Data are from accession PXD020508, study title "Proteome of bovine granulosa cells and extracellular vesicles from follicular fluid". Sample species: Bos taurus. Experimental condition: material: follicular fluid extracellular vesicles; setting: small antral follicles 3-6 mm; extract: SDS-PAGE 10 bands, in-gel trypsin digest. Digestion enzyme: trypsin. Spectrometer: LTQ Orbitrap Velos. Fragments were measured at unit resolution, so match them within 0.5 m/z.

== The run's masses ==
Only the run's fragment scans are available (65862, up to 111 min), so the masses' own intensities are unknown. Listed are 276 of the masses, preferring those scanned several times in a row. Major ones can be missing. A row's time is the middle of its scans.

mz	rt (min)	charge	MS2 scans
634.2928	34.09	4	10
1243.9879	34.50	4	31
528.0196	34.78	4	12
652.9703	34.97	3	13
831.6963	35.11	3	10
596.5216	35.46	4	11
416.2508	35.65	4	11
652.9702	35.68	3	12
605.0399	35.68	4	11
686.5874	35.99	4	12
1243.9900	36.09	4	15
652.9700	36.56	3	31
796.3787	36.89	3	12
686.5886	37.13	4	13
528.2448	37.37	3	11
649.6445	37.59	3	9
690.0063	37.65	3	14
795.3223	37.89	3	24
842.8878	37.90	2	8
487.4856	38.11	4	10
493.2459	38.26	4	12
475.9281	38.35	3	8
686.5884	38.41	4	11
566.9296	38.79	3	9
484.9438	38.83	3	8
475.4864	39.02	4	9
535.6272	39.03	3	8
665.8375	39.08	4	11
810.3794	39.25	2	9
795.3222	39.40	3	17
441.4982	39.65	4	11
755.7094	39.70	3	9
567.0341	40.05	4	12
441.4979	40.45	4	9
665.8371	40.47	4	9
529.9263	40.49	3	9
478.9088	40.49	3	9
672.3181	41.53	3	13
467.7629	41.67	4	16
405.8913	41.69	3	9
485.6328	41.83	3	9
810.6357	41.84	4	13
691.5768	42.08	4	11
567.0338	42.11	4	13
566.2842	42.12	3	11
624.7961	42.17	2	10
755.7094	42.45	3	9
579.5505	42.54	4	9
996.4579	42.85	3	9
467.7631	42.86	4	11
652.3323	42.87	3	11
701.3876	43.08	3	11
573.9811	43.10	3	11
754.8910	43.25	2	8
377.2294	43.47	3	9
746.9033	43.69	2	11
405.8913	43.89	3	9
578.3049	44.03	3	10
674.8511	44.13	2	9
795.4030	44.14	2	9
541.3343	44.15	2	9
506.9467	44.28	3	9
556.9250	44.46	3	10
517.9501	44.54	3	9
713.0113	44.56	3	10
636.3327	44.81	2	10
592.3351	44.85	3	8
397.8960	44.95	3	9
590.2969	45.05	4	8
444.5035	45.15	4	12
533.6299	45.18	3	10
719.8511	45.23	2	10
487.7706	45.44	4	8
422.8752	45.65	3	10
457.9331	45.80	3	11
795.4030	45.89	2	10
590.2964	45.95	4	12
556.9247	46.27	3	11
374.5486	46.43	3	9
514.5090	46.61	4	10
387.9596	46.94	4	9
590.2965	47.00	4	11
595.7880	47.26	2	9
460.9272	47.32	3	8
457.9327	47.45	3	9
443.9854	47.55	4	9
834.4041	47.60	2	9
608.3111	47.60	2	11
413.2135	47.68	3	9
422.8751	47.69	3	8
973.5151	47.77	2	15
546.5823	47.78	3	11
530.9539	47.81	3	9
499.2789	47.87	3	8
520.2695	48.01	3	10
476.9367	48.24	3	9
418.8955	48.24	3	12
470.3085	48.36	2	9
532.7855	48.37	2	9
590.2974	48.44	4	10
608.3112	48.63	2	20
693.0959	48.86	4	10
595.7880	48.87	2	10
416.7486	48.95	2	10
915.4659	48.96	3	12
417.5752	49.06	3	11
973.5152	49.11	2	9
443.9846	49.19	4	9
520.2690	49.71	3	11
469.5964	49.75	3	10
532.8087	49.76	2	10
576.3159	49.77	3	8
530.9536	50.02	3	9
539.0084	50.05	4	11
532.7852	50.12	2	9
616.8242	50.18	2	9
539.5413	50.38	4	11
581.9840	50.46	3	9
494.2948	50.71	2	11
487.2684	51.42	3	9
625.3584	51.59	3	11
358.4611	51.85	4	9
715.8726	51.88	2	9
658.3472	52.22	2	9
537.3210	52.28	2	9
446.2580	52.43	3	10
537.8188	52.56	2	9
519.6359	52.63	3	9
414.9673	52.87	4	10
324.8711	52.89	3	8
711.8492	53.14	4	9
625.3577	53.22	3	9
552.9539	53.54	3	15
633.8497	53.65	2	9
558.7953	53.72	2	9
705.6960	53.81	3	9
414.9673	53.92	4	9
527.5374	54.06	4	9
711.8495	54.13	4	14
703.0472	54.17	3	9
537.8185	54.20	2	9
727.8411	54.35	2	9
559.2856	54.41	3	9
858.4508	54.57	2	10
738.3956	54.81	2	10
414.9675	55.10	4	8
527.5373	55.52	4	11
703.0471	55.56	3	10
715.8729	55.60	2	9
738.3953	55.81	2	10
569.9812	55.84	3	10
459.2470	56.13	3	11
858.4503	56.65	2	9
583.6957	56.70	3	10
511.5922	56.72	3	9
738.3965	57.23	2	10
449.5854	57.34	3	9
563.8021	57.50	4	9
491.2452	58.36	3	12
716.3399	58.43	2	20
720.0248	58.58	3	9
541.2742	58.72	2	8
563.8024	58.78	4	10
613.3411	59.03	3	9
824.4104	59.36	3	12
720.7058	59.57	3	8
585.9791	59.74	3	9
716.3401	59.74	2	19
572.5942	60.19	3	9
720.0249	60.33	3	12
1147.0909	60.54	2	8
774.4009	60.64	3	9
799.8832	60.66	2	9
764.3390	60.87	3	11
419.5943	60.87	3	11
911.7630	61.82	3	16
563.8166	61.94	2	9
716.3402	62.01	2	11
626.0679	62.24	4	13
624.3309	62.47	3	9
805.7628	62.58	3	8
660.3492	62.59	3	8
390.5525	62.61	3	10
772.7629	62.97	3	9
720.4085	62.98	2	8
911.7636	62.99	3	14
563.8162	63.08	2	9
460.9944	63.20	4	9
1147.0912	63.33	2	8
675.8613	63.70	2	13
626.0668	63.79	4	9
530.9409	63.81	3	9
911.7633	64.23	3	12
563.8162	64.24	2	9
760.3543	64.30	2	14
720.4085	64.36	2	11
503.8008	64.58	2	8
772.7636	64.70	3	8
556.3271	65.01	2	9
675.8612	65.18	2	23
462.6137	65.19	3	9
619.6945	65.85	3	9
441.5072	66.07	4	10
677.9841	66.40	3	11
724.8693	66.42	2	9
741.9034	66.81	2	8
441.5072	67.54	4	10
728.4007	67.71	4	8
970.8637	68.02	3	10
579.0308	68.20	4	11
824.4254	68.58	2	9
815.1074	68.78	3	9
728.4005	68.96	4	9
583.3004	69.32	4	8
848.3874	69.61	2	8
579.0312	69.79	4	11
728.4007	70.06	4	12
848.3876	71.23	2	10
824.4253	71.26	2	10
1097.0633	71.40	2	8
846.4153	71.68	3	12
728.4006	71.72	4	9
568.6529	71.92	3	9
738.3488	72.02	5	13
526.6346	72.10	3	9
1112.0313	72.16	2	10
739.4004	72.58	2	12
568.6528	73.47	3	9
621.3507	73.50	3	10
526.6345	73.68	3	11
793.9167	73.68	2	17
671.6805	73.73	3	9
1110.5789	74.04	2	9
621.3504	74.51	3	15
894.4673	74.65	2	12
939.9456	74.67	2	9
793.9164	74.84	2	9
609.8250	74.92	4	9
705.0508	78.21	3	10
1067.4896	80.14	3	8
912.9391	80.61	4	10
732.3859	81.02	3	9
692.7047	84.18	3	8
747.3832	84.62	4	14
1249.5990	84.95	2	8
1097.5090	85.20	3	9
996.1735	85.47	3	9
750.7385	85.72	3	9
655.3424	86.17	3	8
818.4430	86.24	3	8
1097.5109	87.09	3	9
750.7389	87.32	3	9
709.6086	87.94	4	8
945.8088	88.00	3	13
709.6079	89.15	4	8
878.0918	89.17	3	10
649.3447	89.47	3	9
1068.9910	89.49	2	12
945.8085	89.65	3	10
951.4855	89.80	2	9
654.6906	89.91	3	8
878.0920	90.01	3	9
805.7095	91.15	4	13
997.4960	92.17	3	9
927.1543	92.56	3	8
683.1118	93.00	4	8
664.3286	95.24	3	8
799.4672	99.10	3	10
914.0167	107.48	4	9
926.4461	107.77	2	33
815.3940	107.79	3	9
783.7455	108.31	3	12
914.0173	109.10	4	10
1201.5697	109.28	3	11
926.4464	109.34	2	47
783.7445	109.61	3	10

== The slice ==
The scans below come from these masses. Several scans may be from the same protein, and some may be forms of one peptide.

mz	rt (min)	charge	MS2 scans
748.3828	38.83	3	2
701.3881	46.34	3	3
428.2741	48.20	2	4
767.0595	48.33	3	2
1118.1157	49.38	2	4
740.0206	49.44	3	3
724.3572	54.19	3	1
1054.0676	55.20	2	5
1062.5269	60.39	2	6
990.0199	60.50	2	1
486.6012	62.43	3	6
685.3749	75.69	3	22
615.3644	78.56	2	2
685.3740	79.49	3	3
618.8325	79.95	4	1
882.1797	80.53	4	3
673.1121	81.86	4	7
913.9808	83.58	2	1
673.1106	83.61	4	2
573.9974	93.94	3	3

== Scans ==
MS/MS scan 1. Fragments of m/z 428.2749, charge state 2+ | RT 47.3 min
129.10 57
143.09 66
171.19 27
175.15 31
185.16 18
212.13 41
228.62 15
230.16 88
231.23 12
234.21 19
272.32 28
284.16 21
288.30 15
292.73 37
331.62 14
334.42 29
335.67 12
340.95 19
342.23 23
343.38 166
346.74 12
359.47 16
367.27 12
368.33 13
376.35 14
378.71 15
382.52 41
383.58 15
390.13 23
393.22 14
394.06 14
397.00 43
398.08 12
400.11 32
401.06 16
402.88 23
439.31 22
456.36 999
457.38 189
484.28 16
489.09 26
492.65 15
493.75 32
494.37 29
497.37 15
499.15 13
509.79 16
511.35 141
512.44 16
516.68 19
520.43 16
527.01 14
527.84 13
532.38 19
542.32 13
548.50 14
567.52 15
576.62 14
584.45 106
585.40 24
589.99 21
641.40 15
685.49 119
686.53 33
Identified fragments: 175.15 y1 | 272.32 y2 | 457.38 y4 | 456.36 b5 | 584.45 b6 | 585.40 b6 M+1
Leading candidate: LALTGKPR
Match confidence: 0.80

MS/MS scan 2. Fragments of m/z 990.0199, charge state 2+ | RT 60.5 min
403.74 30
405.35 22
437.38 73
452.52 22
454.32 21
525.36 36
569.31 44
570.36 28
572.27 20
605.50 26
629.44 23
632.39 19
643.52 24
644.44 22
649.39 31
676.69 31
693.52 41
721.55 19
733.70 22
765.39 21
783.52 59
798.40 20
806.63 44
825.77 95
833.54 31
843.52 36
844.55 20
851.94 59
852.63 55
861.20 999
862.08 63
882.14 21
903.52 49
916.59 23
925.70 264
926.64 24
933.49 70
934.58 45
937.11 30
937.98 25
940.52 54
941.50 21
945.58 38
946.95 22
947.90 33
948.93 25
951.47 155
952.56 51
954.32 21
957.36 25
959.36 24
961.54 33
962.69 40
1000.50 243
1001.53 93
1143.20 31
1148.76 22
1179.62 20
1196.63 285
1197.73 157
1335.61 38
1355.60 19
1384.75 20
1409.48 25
Identified fragments: 806.63 y8 | 903.52 y9 | 1000.50 y10 | 1196.63 y12 | 825.77 y16²⁺ | 861.20 y17²⁺ | 925.70 y18²⁺ | 783.52 b7 | 1179.62 y12-NH3 | 765.39 b7-H2O | 961.54 b9-H2O | 951.47 a9 | 1001.53 y10 M+1 | 1197.73 y12 M+1
Leading candidate: EEAPSLRPVPPPISGGGYR
Match confidence: 0.99

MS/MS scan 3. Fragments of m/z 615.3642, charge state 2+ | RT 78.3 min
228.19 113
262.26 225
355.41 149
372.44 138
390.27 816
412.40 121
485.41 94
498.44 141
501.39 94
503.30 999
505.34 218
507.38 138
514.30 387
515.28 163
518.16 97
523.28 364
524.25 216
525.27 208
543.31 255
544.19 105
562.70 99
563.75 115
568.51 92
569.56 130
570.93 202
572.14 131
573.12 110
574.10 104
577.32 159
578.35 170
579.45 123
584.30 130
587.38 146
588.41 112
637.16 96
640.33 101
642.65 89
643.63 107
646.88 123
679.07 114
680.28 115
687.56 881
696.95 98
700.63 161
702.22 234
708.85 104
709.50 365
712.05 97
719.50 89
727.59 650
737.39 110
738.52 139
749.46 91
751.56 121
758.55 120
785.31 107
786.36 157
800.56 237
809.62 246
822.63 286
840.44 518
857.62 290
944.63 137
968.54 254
Identified fragments: 262.26 y2 | 390.27 y3 | 503.30 y4 | 687.56 y6 | 800.56 y7 | 857.62 y8 | 944.63 y9 | 523.28 y10²⁺ | 543.31 b6 | 727.59 b8 | 840.44 b9 | 968.54 b10 | 412.40 b5-H2O | 709.50 b8-H2O | 822.63 b9-H2O | 544.19 b6 M+1
Leading candidate: ALTSGLALLQSR
Match confidence: 0.99

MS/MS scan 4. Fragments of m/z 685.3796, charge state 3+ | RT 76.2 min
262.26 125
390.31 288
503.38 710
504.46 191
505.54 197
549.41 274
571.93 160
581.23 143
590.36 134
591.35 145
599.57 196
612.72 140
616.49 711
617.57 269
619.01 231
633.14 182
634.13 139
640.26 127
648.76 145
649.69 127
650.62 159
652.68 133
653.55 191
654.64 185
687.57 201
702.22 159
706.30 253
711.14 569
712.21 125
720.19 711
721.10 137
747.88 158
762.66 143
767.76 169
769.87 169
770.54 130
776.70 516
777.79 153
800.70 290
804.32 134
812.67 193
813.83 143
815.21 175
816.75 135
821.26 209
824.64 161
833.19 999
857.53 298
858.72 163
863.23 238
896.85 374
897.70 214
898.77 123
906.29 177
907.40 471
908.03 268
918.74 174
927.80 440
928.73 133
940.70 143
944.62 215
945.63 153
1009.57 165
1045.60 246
Relative to scan 3, the neutral mass is about 824.40 Da heavier. Recurring here: scan 3's y2, y3, y4, y6, y7, y8 and y9.
Identified fragments: 262.26 y2 | 390.31 y3 | 503.38 y4 | 616.49 y5 | 687.57 y6 | 800.70 y7 | 857.53 y8 | 944.62 y9 | 1045.60 y10 | 812.67 y15²⁺ | 863.23 y16²⁺ | 927.80 y17²⁺ | 1009.57 b9 | 505.54 b9²⁺ | 599.57 b11²⁺ | 720.19 b14²⁺ | 776.70 b15²⁺ | 833.19 b16²⁺ | 940.70 b18²⁺ | 711.14 b14-H2O²⁺ | 619.01 b12-H2O²⁺ or y17³⁺ | 504.46 y4 M+1 | 617.57 y5 M+1 | 858.72 y8 M+1 | 945.63 y9 M+1
Leading candidate: SLETEHKALTSGLALLQSR
Match confidence: 0.99

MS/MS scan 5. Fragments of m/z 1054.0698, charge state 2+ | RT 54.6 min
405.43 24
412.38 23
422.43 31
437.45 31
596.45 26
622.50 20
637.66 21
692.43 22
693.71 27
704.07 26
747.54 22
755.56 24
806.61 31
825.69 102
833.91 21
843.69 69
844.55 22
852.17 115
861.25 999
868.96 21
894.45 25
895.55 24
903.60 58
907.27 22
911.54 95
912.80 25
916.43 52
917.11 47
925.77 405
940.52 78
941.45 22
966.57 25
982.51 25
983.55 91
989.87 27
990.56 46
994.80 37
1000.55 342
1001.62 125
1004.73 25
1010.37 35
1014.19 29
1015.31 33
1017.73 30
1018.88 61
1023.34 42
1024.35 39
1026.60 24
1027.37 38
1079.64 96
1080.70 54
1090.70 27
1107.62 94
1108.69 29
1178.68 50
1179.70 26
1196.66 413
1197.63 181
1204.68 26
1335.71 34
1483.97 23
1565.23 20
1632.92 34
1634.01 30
Compared with scan 2, this peptide measures about 128.10 Da heavier. Shared peaks include scan 2's y9, y10, y12, y16²⁺, y17²⁺ and y18²⁺. Shifted by that mass: scan 2's b7 to 911.54 (b8 here).
Identified fragments: 596.45 y6 | 903.60 y9 | 1000.55 y10 | 1196.66 y12 | 825.69 y16²⁺ | 861.25 y17²⁺ | 925.77 y18²⁺ | 755.56 b7 | 911.54 b8 | 1107.62 b10 | 1204.68 b11 | 692.43 y7-NH3 | 982.51 y10-H2O | 983.55 y10-NH3 | 1178.68 y12-H2O | 1335.71 y13-NH3 | 1632.92 y16-NH3 | 852.17 y17-H2O²⁺ | 894.45 b8-NH3 | 990.56 b9-H2O | 1090.70 b10-NH3 | 1079.64 a10 | 1001.62 y10 M+1 | 1108.69 b10 M+1 | 1197.63 y12 M+1 | 1634.01 y16-NH3 M+1
Leading candidate: KEEAPSLRPVPPPISGGGYR
Match confidence: 0.99

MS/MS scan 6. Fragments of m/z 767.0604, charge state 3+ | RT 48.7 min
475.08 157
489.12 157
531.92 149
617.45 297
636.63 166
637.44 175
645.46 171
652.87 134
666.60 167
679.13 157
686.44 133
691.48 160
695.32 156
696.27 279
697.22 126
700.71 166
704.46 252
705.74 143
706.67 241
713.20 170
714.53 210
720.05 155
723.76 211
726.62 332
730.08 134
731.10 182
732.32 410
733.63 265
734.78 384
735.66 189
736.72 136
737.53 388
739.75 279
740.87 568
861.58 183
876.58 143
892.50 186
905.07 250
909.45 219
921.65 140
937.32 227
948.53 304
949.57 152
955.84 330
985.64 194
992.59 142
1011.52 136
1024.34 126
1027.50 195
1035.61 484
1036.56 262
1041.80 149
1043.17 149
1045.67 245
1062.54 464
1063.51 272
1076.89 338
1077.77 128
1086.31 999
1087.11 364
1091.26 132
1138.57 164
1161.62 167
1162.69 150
Identified fragments: 617.45 y6 | 732.32 y7 | 861.58 y8 | 948.53 y9 | 1062.54 y10 | 531.92 y10²⁺ | 1161.62 y11 | 645.46 y12²⁺ | 905.07 y17²⁺ | 955.84 y18²⁺ | 1035.61 y19²⁺ | 1086.31 y20²⁺ | 909.45 b8 | 1138.57 b10 | 720.05 b13²⁺ | 1041.80 b19²⁺ | 1076.89 b20²⁺ | 1063.51 y10 M+1 | 1162.69 y11 M+1
Leading candidate: KTC[Carbamidomethyl]TTVAFTQVNSEDKSALAK
Match confidence: 0.99

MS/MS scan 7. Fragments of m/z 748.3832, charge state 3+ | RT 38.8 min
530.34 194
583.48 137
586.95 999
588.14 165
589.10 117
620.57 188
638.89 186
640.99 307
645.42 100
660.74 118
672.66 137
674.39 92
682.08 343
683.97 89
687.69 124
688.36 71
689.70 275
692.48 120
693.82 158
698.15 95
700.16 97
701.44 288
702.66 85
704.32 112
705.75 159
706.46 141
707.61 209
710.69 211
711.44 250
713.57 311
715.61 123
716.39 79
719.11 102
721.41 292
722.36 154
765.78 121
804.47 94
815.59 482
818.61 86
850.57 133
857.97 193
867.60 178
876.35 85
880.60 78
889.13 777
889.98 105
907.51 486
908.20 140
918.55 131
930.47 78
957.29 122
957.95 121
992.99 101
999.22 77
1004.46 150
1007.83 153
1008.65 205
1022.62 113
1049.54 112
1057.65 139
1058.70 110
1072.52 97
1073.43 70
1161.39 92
Identified fragments: 583.48 y5 | 867.60 y8 | 620.57 y11²⁺ | 693.82 y12²⁺ | 908.20 y16²⁺ | 1004.46 b10 | 721.41 y7-H2O | 713.57 y13-H2O²⁺ | 682.08 y19³⁺ or y6
Leading candidate: ISGGNDKQGFPM[Oxidation]KQGVLTHGR
Match confidence: 0.90

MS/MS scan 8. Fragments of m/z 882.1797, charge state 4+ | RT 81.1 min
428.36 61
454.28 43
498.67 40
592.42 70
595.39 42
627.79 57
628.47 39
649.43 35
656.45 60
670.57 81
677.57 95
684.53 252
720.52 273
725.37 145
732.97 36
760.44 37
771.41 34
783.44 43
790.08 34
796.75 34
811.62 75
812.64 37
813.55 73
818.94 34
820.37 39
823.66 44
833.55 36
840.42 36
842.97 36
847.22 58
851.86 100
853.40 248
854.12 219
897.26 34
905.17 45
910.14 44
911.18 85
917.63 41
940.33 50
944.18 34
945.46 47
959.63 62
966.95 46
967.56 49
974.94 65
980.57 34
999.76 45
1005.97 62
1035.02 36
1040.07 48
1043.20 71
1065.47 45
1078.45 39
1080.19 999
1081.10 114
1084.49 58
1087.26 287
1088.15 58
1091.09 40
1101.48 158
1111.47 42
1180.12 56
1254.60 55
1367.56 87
Identified fragments: 1111.47 y9 | 853.40 y15²⁺ | 910.14 y16²⁺ | 966.95 y17²⁺ | 1080.19 y19²⁺ | 720.52 y19³⁺ | 1101.48 y29³⁺ | 940.33 b8 | 1254.60 b11 | 1367.56 b12 | 684.53 b12²⁺ | 911.18 b16²⁺ | 959.63 b17²⁺
Leading candidate: SHC[Carbamidomethyl]IAE[Methyl]VEKDAIPENLPPLTADFAEDKDVC[Carbamidomethyl]K
Match confidence: 0.20
Close rivals: SHC[Carbamidomethyl]IAEVE[Methyl]KDAIPENLPPLTADFAEDKDVC[Carbamidomethyl]K (0.10)

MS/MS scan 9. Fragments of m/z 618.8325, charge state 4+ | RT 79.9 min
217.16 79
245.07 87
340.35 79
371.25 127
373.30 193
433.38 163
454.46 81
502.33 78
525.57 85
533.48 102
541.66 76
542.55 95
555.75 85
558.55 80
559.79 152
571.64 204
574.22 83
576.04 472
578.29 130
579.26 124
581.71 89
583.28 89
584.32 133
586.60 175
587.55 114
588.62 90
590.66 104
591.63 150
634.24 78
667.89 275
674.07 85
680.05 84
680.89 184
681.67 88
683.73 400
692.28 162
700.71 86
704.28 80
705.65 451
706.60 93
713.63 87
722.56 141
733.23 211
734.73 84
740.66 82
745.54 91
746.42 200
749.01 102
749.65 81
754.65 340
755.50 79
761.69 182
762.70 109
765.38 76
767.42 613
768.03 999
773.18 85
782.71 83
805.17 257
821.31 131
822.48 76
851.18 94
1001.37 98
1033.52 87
Identified fragments: 373.30 y3 | 692.28 y6 | 821.31 y7 | 1033.52 y9 | 683.73 y12²⁺ | 733.23 y13²⁺ | 782.71 y14²⁺ | 851.18 y15²⁺ | 1001.37 y18²⁺ | 667.89 y18³⁺ | 705.65 y19³⁺ | 767.42 y20³⁺ | 822.48 y7 M+1
Leading candidate: TAWLDGKHVVFGKVLEGM[Oxidation]DVVR
Match confidence: 0.99

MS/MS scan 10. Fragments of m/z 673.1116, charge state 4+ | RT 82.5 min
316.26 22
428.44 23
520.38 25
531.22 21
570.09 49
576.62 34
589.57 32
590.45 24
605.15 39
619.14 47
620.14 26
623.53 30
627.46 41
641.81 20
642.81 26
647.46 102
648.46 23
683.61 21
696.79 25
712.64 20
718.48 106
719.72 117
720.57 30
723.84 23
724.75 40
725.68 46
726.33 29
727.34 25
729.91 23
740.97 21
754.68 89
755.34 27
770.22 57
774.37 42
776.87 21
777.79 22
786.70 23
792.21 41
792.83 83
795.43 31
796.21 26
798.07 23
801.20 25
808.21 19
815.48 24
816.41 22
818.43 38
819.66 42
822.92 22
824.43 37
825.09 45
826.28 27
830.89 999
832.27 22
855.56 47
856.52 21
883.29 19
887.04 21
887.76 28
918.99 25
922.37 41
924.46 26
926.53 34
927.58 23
Identified fragments: 647.46 y7 | 718.48 y8 | 855.56 y9 | 926.53 y10 | 719.72 y15²⁺ | 754.68 y23³⁺ | 830.89 y25³⁺ | 316.26 b3 | 648.46 y7 M+1 | 856.52 y9 M+1 | 927.58 y10 M+1
Leading candidate: TVDLSSHLAKVTAEVVLAHAGSGSSPR
Match confidence: 0.99

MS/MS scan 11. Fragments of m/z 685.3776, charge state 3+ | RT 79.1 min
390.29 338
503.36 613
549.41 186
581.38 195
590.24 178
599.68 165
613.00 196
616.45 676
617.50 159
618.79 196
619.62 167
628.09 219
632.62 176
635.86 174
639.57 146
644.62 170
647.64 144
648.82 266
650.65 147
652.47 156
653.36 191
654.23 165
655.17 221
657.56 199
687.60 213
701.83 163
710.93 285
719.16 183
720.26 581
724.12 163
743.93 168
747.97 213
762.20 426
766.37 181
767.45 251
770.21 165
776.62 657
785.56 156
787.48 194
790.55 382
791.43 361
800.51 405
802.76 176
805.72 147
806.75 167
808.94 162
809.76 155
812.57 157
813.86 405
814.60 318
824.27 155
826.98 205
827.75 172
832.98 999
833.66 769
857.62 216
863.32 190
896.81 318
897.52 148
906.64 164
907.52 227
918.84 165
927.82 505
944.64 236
Same precursor as scan 4, but 3 min later. The peaks in common include that scan's y5, y6, y7, y8, y9, y15²⁺, y16²⁺ and y17²⁺.
Identified fragments: 390.29 y3 | 503.36 y4 | 616.45 y5 | 687.60 y6 | 800.51 y7 | 857.62 y8 | 944.64 y9 | 747.97 y14²⁺ | 812.57 y15²⁺ | 863.32 y16²⁺ | 927.82 y17²⁺ | 599.68 b11²⁺ | 628.09 b12²⁺ | 720.26 b14²⁺ | 776.62 b15²⁺ | 832.98 b16²⁺ | 617.50 y5 M+1
Leading candidate: SLETEHKALTSGLALLQSR
Match confidence: 0.99

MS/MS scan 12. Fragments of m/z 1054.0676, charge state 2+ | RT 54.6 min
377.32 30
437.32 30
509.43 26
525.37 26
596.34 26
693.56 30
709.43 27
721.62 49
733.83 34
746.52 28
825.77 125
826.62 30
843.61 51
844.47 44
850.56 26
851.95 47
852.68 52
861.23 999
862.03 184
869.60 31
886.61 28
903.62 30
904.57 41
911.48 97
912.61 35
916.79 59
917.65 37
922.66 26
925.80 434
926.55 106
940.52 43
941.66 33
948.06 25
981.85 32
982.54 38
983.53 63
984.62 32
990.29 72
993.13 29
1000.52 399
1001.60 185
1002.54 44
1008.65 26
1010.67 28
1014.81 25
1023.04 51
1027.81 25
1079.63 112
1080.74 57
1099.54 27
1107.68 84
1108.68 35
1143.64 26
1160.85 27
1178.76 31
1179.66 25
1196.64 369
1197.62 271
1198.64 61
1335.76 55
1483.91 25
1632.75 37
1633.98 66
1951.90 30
The same precursor as scan 5 and at about the same time. Recurring here: scan 5's b10, y6, y9, y10, y12, y16²⁺, y17²⁺ and y18²⁺.
Identified fragments: 509.43 y5 | 596.34 y6 | 709.43 y7 | 903.62 y9 | 1000.52 y10 | 1099.54 y11 | 1196.64 y12 | 825.77 y16²⁺ | 861.23 y17²⁺ | 925.80 y18²⁺ | 911.48 b8 | 1008.65 b9 | 1107.68 b10 | 377.32 y3-H2O | 982.54 y10-H2O | 983.53 y10-NH3 | 1178.76 y12-H2O | 1335.76 y13-NH3 | 1079.63 a10 | 1483.91 a14 | 912.61 b8 M+1 | 984.62 y10-NH3 M+1 | 1001.60 y10 M+1 | 1108.68 b10 M+1 | 1197.62 y12 M+1
Leading candidate: KEEAPSLRPVPPPISGGGYR
Match confidence: 0.99

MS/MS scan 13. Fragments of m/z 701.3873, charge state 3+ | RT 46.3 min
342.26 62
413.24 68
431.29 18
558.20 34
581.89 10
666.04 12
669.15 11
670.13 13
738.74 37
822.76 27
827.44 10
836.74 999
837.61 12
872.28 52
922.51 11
Identified fragments: 738.74 y15²⁺ | 836.74 y17²⁺ | 558.20 y17³⁺ | 872.28 y18²⁺ | 342.26 b3-H2O
Leading candidate: [Acetyl]-SETAPVAPAAPAPAEKTPVKK
Match confidence: 0.60

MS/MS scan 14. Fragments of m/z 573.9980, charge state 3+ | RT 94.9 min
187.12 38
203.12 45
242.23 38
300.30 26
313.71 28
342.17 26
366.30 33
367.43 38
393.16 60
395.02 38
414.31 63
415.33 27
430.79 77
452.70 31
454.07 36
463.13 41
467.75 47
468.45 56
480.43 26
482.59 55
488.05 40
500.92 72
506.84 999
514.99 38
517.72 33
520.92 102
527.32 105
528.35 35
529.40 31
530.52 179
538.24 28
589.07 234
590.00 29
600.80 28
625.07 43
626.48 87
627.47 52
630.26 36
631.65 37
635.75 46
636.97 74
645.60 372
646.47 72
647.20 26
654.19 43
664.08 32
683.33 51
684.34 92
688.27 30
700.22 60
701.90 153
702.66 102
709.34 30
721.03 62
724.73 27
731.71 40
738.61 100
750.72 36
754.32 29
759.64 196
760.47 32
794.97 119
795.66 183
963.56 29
Identified fragments: 203.12 y2 | 414.31 b3 | 527.32 b4 | 626.48 b5 | 683.33 b6 | 589.07 b10²⁺ | 645.60 b11²⁺ | 701.90 b12²⁺ | 759.64 b13²⁺ | 506.84 b13³⁺ | 794.97 b14²⁺ | 530.52 b14³⁺ | 528.35 b4 M+1
Leading candidate: RQELVGKIDHILDAL
Match confidence: 0.99

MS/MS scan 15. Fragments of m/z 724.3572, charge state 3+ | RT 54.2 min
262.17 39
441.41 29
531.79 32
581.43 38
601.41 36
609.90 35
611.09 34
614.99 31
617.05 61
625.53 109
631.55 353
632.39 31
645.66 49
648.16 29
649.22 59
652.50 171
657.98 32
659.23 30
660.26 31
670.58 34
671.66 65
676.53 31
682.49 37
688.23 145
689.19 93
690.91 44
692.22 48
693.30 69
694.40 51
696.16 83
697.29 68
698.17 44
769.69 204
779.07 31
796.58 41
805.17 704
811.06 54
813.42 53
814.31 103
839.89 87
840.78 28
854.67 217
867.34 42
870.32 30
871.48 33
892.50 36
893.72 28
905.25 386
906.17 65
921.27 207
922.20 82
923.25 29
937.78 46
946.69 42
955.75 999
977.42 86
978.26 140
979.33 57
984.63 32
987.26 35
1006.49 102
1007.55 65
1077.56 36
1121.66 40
Relative to scan 6, the neutral mass is about 128.11 Da lighter. Recurring here: scan 6's y10²⁺, y17²⁺ and y18²⁺. Moved by the same mass, divided by the ion's charge: scan 6's b19²⁺ to 977.42 (b18²⁺ here), y12²⁺ to 581.43 (y11²⁺ here).
Identified fragments: 531.79 y10²⁺ | 581.43 y11²⁺ | 696.16 y13²⁺ | 769.69 y14²⁺ | 805.17 y15²⁺ | 854.67 y16²⁺ | 905.25 y17²⁺ | 955.75 y18²⁺ | 262.17 b2 | 921.27 b17²⁺ | 977.42 b18²⁺ | 631.55 y18-H2O³⁺
Leading candidate: TC[Carbamidomethyl]TTVAFTQVNSEDKSALAK
Match confidence: 0.99

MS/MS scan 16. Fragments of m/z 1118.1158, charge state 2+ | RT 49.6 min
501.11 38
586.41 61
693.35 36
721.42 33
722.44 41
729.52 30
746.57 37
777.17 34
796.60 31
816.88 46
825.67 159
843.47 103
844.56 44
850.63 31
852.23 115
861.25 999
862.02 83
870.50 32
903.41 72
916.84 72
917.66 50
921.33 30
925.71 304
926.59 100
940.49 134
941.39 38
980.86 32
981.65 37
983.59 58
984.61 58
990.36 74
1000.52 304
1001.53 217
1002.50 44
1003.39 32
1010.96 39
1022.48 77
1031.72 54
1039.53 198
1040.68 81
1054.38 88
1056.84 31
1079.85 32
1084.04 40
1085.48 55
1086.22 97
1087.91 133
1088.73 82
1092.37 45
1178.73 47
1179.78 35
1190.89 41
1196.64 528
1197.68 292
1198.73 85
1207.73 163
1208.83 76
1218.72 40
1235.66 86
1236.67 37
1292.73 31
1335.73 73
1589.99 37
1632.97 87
Against scan 5, this peptide measures about 128.09 Da heavier. Shared peaks include that scan's y9, y10, y12, y16²⁺, y17²⁺ and y18²⁺. Shifted by that mass: that scan's b8 to 1039.53 (b9 here), b10 to 1235.66 (b11 here).
Identified fragments: 903.41 y9 | 1000.52 y10 | 1196.64 y12 | 825.67 y16²⁺ | 861.25 y17²⁺ | 925.71 y18²⁺ | 1054.38 y20²⁺ | 586.41 b5 | 1039.53 b9 | 1235.66 b11 | 983.59 y10-NH3 | 1178.73 y12-H2O | 1335.73 y13-NH3 | 1632.97 y16-NH3 | 852.23 y17-H2O²⁺ | 1022.48 b9-NH3 | 1218.72 b11-NH3 | 1207.73 a11 | 1001.53 y10 M+1 | 1040.68 b9 M+1 | 1179.78 y12-H2O M+1 | 1197.68 y12 M+1 | 1236.67 b11 M+1
Leading candidate: KKEEAPSLRPVPPPISGGGYR
Match confidence: 0.99

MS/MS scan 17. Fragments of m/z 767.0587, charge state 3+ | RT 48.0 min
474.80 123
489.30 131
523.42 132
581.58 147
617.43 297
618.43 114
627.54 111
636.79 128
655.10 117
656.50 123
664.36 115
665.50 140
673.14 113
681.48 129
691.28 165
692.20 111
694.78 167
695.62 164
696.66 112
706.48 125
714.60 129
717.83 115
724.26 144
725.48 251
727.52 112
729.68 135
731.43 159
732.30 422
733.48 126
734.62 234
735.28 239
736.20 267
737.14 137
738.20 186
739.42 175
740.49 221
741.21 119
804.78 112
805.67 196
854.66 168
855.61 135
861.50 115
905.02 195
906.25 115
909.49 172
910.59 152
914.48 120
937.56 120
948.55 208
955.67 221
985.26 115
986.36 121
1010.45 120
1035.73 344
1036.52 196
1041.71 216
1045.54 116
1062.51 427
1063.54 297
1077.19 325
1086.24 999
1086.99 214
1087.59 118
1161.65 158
The same precursor as scan 6. Recurring here: scan 6's y8, y9, y10, y11, y17²⁺, y18²⁺, y19²⁺ and y20²⁺.
Identified fragments: 489.30 y5 | 617.43 y6 | 732.30 y7 | 861.50 y8 | 948.55 y9 | 1062.51 y10 | 1161.65 y11 | 581.58 y11²⁺ | 854.66 y16²⁺ | 905.02 y17²⁺ | 955.67 y18²⁺ | 1035.73 y19²⁺ | 1086.24 y20²⁺ | 691.28 b6 | 909.49 b8 | 1010.45 b9 | 985.26 b18²⁺ | 1041.71 b19²⁺ | 1077.19 b20²⁺ | 618.43 y6 M+1 | 733.48 y7 M+1 | 1063.54 y10 M+1
Leading candidate: KTC[Carbamidomethyl]TTVAFTQVNSEDKSALAK
Match confidence: 0.99

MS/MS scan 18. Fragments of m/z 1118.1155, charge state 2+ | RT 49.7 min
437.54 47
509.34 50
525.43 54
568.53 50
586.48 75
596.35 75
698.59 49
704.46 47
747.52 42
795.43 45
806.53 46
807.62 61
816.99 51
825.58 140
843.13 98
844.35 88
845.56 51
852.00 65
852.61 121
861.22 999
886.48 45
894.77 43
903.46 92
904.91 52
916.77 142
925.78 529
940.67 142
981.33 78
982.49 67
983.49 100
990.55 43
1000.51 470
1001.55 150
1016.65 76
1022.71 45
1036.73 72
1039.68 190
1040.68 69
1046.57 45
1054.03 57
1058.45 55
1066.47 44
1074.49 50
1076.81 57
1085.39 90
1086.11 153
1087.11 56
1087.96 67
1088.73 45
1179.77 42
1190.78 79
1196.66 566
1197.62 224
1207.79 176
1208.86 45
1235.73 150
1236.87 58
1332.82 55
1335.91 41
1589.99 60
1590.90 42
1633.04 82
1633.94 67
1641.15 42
Same precursor as scan 16 and at about the same time. Recurring here: scan 16's b9, b11, y9, y10, y12, y16²⁺, y17²⁺ and y18²⁺.
Identified fragments: 509.34 y5 | 596.35 y6 | 806.53 y8 | 903.46 y9 | 1000.51 y10 | 1196.66 y12 | 825.58 y16²⁺ | 861.22 y17²⁺ | 925.78 y18²⁺ | 586.48 b5 | 1039.68 b9 | 1235.73 b11 | 1332.82 b12 | 886.48 y9-NH3 | 983.49 y10-NH3 | 916.77 y18-H2O²⁺ | 940.67 b19-H2O²⁺ | 1207.79 a11 | 1001.55 y10 M+1 | 1040.68 b9 M+1 | 1197.62 y12 M+1 | 1236.87 b11 M+1
Leading candidate: KKEEAPSLRPVPPPISGGGYR
Match confidence: 0.99

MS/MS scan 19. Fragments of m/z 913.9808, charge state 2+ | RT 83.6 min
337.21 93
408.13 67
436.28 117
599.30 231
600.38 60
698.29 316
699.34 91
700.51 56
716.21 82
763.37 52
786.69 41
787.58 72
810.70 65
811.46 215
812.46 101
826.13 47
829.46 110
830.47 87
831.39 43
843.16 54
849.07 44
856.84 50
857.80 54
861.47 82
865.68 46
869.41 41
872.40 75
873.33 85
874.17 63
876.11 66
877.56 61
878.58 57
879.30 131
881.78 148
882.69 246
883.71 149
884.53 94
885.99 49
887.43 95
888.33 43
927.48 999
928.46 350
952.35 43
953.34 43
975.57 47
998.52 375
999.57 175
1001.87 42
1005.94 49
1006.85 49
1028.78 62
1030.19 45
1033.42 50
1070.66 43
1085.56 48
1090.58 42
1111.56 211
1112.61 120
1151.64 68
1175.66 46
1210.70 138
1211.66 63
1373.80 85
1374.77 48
Identified fragments: 829.46 y7 | 812.46 b7 | 927.48 b8 | 998.52 b9 | 1111.56 b10 | 1210.70 b11 | 882.69 y8-H2O | 883.71 y8-H2O M+1 | 928.46 b8 M+1 | 999.57 b9 M+1 | 1112.61 b10 M+1 | 1211.66 b11 M+1
Leading candidate: NM[Oxidation]AKDVHDALVEIISR
Match confidence: 0.40

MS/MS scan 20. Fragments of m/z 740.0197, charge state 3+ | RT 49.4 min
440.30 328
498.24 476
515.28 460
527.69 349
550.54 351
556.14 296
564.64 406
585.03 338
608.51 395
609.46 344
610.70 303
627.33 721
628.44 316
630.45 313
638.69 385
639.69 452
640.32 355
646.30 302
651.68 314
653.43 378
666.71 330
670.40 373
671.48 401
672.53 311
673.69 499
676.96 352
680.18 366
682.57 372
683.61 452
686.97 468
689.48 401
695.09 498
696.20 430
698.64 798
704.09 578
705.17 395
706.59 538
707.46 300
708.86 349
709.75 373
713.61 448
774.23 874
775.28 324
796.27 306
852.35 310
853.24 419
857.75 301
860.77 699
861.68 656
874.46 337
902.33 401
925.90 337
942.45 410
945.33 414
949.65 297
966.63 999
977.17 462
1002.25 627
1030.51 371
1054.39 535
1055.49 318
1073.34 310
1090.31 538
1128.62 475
Identified fragments: 498.24 y3 | 627.33 y4 | 774.23 y5 | 902.33 y6 | 1090.31 y8 | 945.33 y15²⁺ | 1002.25 y16²⁺ | 515.28 b9²⁺ | 1128.62 b10 | 608.51 b11²⁺ | 942.45 b16²⁺ | 556.14 b10-H2O²⁺ | 628.44 y4 M+1 | 775.28 y5 M+1
Leading candidate: SKIQKLESDVSTQM[Oxidation]EYC[Carbamidomethyl]R
Match confidence: 0.99

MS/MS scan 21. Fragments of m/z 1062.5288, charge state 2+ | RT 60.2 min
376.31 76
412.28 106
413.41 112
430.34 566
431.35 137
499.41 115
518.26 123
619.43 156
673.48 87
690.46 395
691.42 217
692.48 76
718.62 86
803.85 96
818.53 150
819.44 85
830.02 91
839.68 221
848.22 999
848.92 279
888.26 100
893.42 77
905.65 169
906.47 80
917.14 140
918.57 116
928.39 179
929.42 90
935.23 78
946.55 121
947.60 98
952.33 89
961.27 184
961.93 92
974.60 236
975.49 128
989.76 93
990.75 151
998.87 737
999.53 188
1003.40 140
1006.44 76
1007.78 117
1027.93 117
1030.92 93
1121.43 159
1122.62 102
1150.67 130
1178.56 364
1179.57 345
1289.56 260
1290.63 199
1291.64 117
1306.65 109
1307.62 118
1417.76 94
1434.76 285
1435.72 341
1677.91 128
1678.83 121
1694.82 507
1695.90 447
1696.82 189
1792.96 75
Identified fragments: 518.26 y5 | 619.43 y6 | 974.60 y10 | 1178.56 y12 | 1306.65 y13 | 1694.82 y16 | 848.22 y16²⁺ | 905.65 y17²⁺ | 998.87 y18²⁺ | 430.34 b3 | 818.53 b6 | 946.55 b7 | 1150.67 b9 | 961.27 b17²⁺ | 1677.91 y16-NH3 | 1792.96 y17-NH3 | 412.28 b3-H2O | 413.41 b3-NH3 | 499.41 a4 | 918.57 a7 | 673.48 b5-NH3 or y7-NH3 | 690.46 y7 or b5 | 989.76 b18²⁺ or y18-H2O²⁺ | 1417.76 b12-NH3 or y14-NH3 | 1434.76 y14 or b12 | 431.35 b3 M+1 | 819.44 b6 M+1 | 975.49 y10 M+1 | 1678.83 y16-NH3 M+1 | 1695.90 y16 M+1
Leading candidate: KWDPYKQGFGNIATNAEGK
Match confidence: 0.99

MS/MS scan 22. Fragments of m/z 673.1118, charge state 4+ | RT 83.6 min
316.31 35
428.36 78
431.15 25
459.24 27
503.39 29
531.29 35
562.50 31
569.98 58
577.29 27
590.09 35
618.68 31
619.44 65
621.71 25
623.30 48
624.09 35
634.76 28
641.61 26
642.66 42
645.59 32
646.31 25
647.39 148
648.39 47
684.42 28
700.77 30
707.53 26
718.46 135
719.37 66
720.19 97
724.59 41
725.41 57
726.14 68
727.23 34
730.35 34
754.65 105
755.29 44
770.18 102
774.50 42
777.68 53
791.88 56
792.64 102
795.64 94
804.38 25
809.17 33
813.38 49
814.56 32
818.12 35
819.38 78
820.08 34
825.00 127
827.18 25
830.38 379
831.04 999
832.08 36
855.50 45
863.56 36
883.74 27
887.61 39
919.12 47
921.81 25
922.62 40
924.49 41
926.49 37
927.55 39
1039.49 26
The same precursor as scan 10. Recurring here: scan 10's b3, y7, y8, y9, y10 and y23³⁺.
Identified fragments: 503.39 y5 | 647.39 y7 | 718.46 y8 | 855.50 y9 | 926.49 y10 | 1039.49 y11 | 770.18 y16²⁺ | 754.65 y23³⁺ | 830.38 y25³⁺ | 316.31 b3 | 924.49 b9 | 648.39 y7 M+1
Leading candidate: TVDLSSHLAKVTAEVVLAHAGSGSSPR
Match confidence: 0.99

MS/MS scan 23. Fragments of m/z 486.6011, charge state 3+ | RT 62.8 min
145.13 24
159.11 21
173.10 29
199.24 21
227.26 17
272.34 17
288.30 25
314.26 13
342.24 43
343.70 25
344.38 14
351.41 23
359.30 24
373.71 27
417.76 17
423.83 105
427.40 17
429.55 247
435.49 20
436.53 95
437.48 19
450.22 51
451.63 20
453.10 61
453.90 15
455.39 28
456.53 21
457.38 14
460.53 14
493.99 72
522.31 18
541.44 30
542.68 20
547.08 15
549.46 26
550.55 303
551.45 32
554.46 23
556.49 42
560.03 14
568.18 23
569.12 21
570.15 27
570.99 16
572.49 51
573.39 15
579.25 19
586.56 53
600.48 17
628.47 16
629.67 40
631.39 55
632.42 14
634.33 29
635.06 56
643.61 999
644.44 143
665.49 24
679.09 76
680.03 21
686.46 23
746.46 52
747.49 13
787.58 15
Against scan 9, this peptide measures about 1014.52 Da lighter. Moved by the same mass, divided by the ion's charge: that scan's y15²⁺ to 343.70 (y6²⁺ here), y18²⁺ to 493.99 (y9²⁺ here), y20³⁺ to 429.55 (y11³⁺ here).
Identified fragments: 450.22 y4 | 549.46 y5 | 686.46 y6 | 343.70 y6²⁺ | 436.53 y8²⁺ | 493.99 y9²⁺ | 550.55 y10²⁺ | 643.61 y11²⁺ | 429.55 y11³⁺ | 679.09 y12²⁺ | 173.10 b2 | 359.30 b3 | 554.46 b10²⁺ | 145.13 a2 | 159.11 Imm-W
Leading candidate: TAWLDGKHVVFGK
Match confidence: 0.99

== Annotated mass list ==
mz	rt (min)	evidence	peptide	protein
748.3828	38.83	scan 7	ISGGNDKQGFPM[Oxidation]KQGVLTHGR	RPS6
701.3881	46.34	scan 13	[Acetyl]-SETAPVAPAAPAPAEKTPVKK (uncertain)	H1-3, if the peptide is right
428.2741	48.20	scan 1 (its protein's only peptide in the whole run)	LALTGKPR (uncertain)	CPLANE2, if the peptide is right (rests on one peptide)
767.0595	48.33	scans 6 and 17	KTC[Carbamidomethyl]TTVAFTQVNSEDKSALAK	RPL7A
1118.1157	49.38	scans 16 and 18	KKEEAPSLRPVPPPISGGGYR	FGB
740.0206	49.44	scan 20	SKIQKLESDVSTQM[Oxidation]EYC[Carbamidomethyl]R	FGB
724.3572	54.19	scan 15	TC[Carbamidomethyl]TTVAFTQVNSEDKSALAK	RPL7A
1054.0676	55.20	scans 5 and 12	KEEAPSLRPVPPPISGGGYR	FGB
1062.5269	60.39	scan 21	KWDPYKQGFGNIATNAEGK	FGB
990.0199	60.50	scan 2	EEAPSLRPVPPPISGGGYR	FGB
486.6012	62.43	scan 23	TAWLDGKHVVFGK	PPIB
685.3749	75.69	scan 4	SLETEHKALTSGLALLQSR	RPN1
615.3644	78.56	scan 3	ALTSGLALLQSR	RPN1
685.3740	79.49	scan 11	SLETEHKALTSGLALLQSR	RPN1
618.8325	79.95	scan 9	TAWLDGKHVVFGKVLEGM[Oxidation]DVVR	PPIB
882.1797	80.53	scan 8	SHC[Carbamidomethyl]IAE[Methyl]VEKDAIPENLPPLTADFAEDKDVC[Carbamidomethyl]K (only a guess)	ALB, if the peptide is right
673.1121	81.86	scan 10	TVDLSSHLAKVTAEVVLAHAGSGSSPR	RPN1
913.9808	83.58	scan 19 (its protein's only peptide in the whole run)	NM[Oxidation]AKDVHDALVEIISR (only a guess)	MTRR, if the peptide is right (rests on one peptide)
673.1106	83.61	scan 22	TVDLSSHLAKVTAEVVLAHAGSGSSPR	RPN1
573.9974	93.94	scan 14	RQELVGKIDHILDAL	RPN1

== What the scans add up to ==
- Scans 2, 5, 12, 16, 18, 20 and 21: 5 peptides of Fibrinogen beta chain (FGB, P02676). These scans cover residues 29-49, 184-201 and 272-290 of its 468 residues.
- Scans 3, 4, 10, 11, 14 and 22: 4 peptides of Dolichyl-diphosphooligosaccharide--protein glycosyltransferase subunit 1 (RPN1, A0AAA9TFB6). These scans cover residues 134-160, 613-631 and 688-702 of its 702 residues.
- Scans 6, 15 and 17: 2 peptides of Large ribosomal subunit protein eL8 (RPL7A, Q2TBQ5). These scans cover residues 197-217 of its 266 residues.
- Scans 9 and 23: 2 peptides of Peptidyl-prolyl cis-trans isomerase B (PPIB, P80311). These scans cover residues 159-180 of its 216 residues.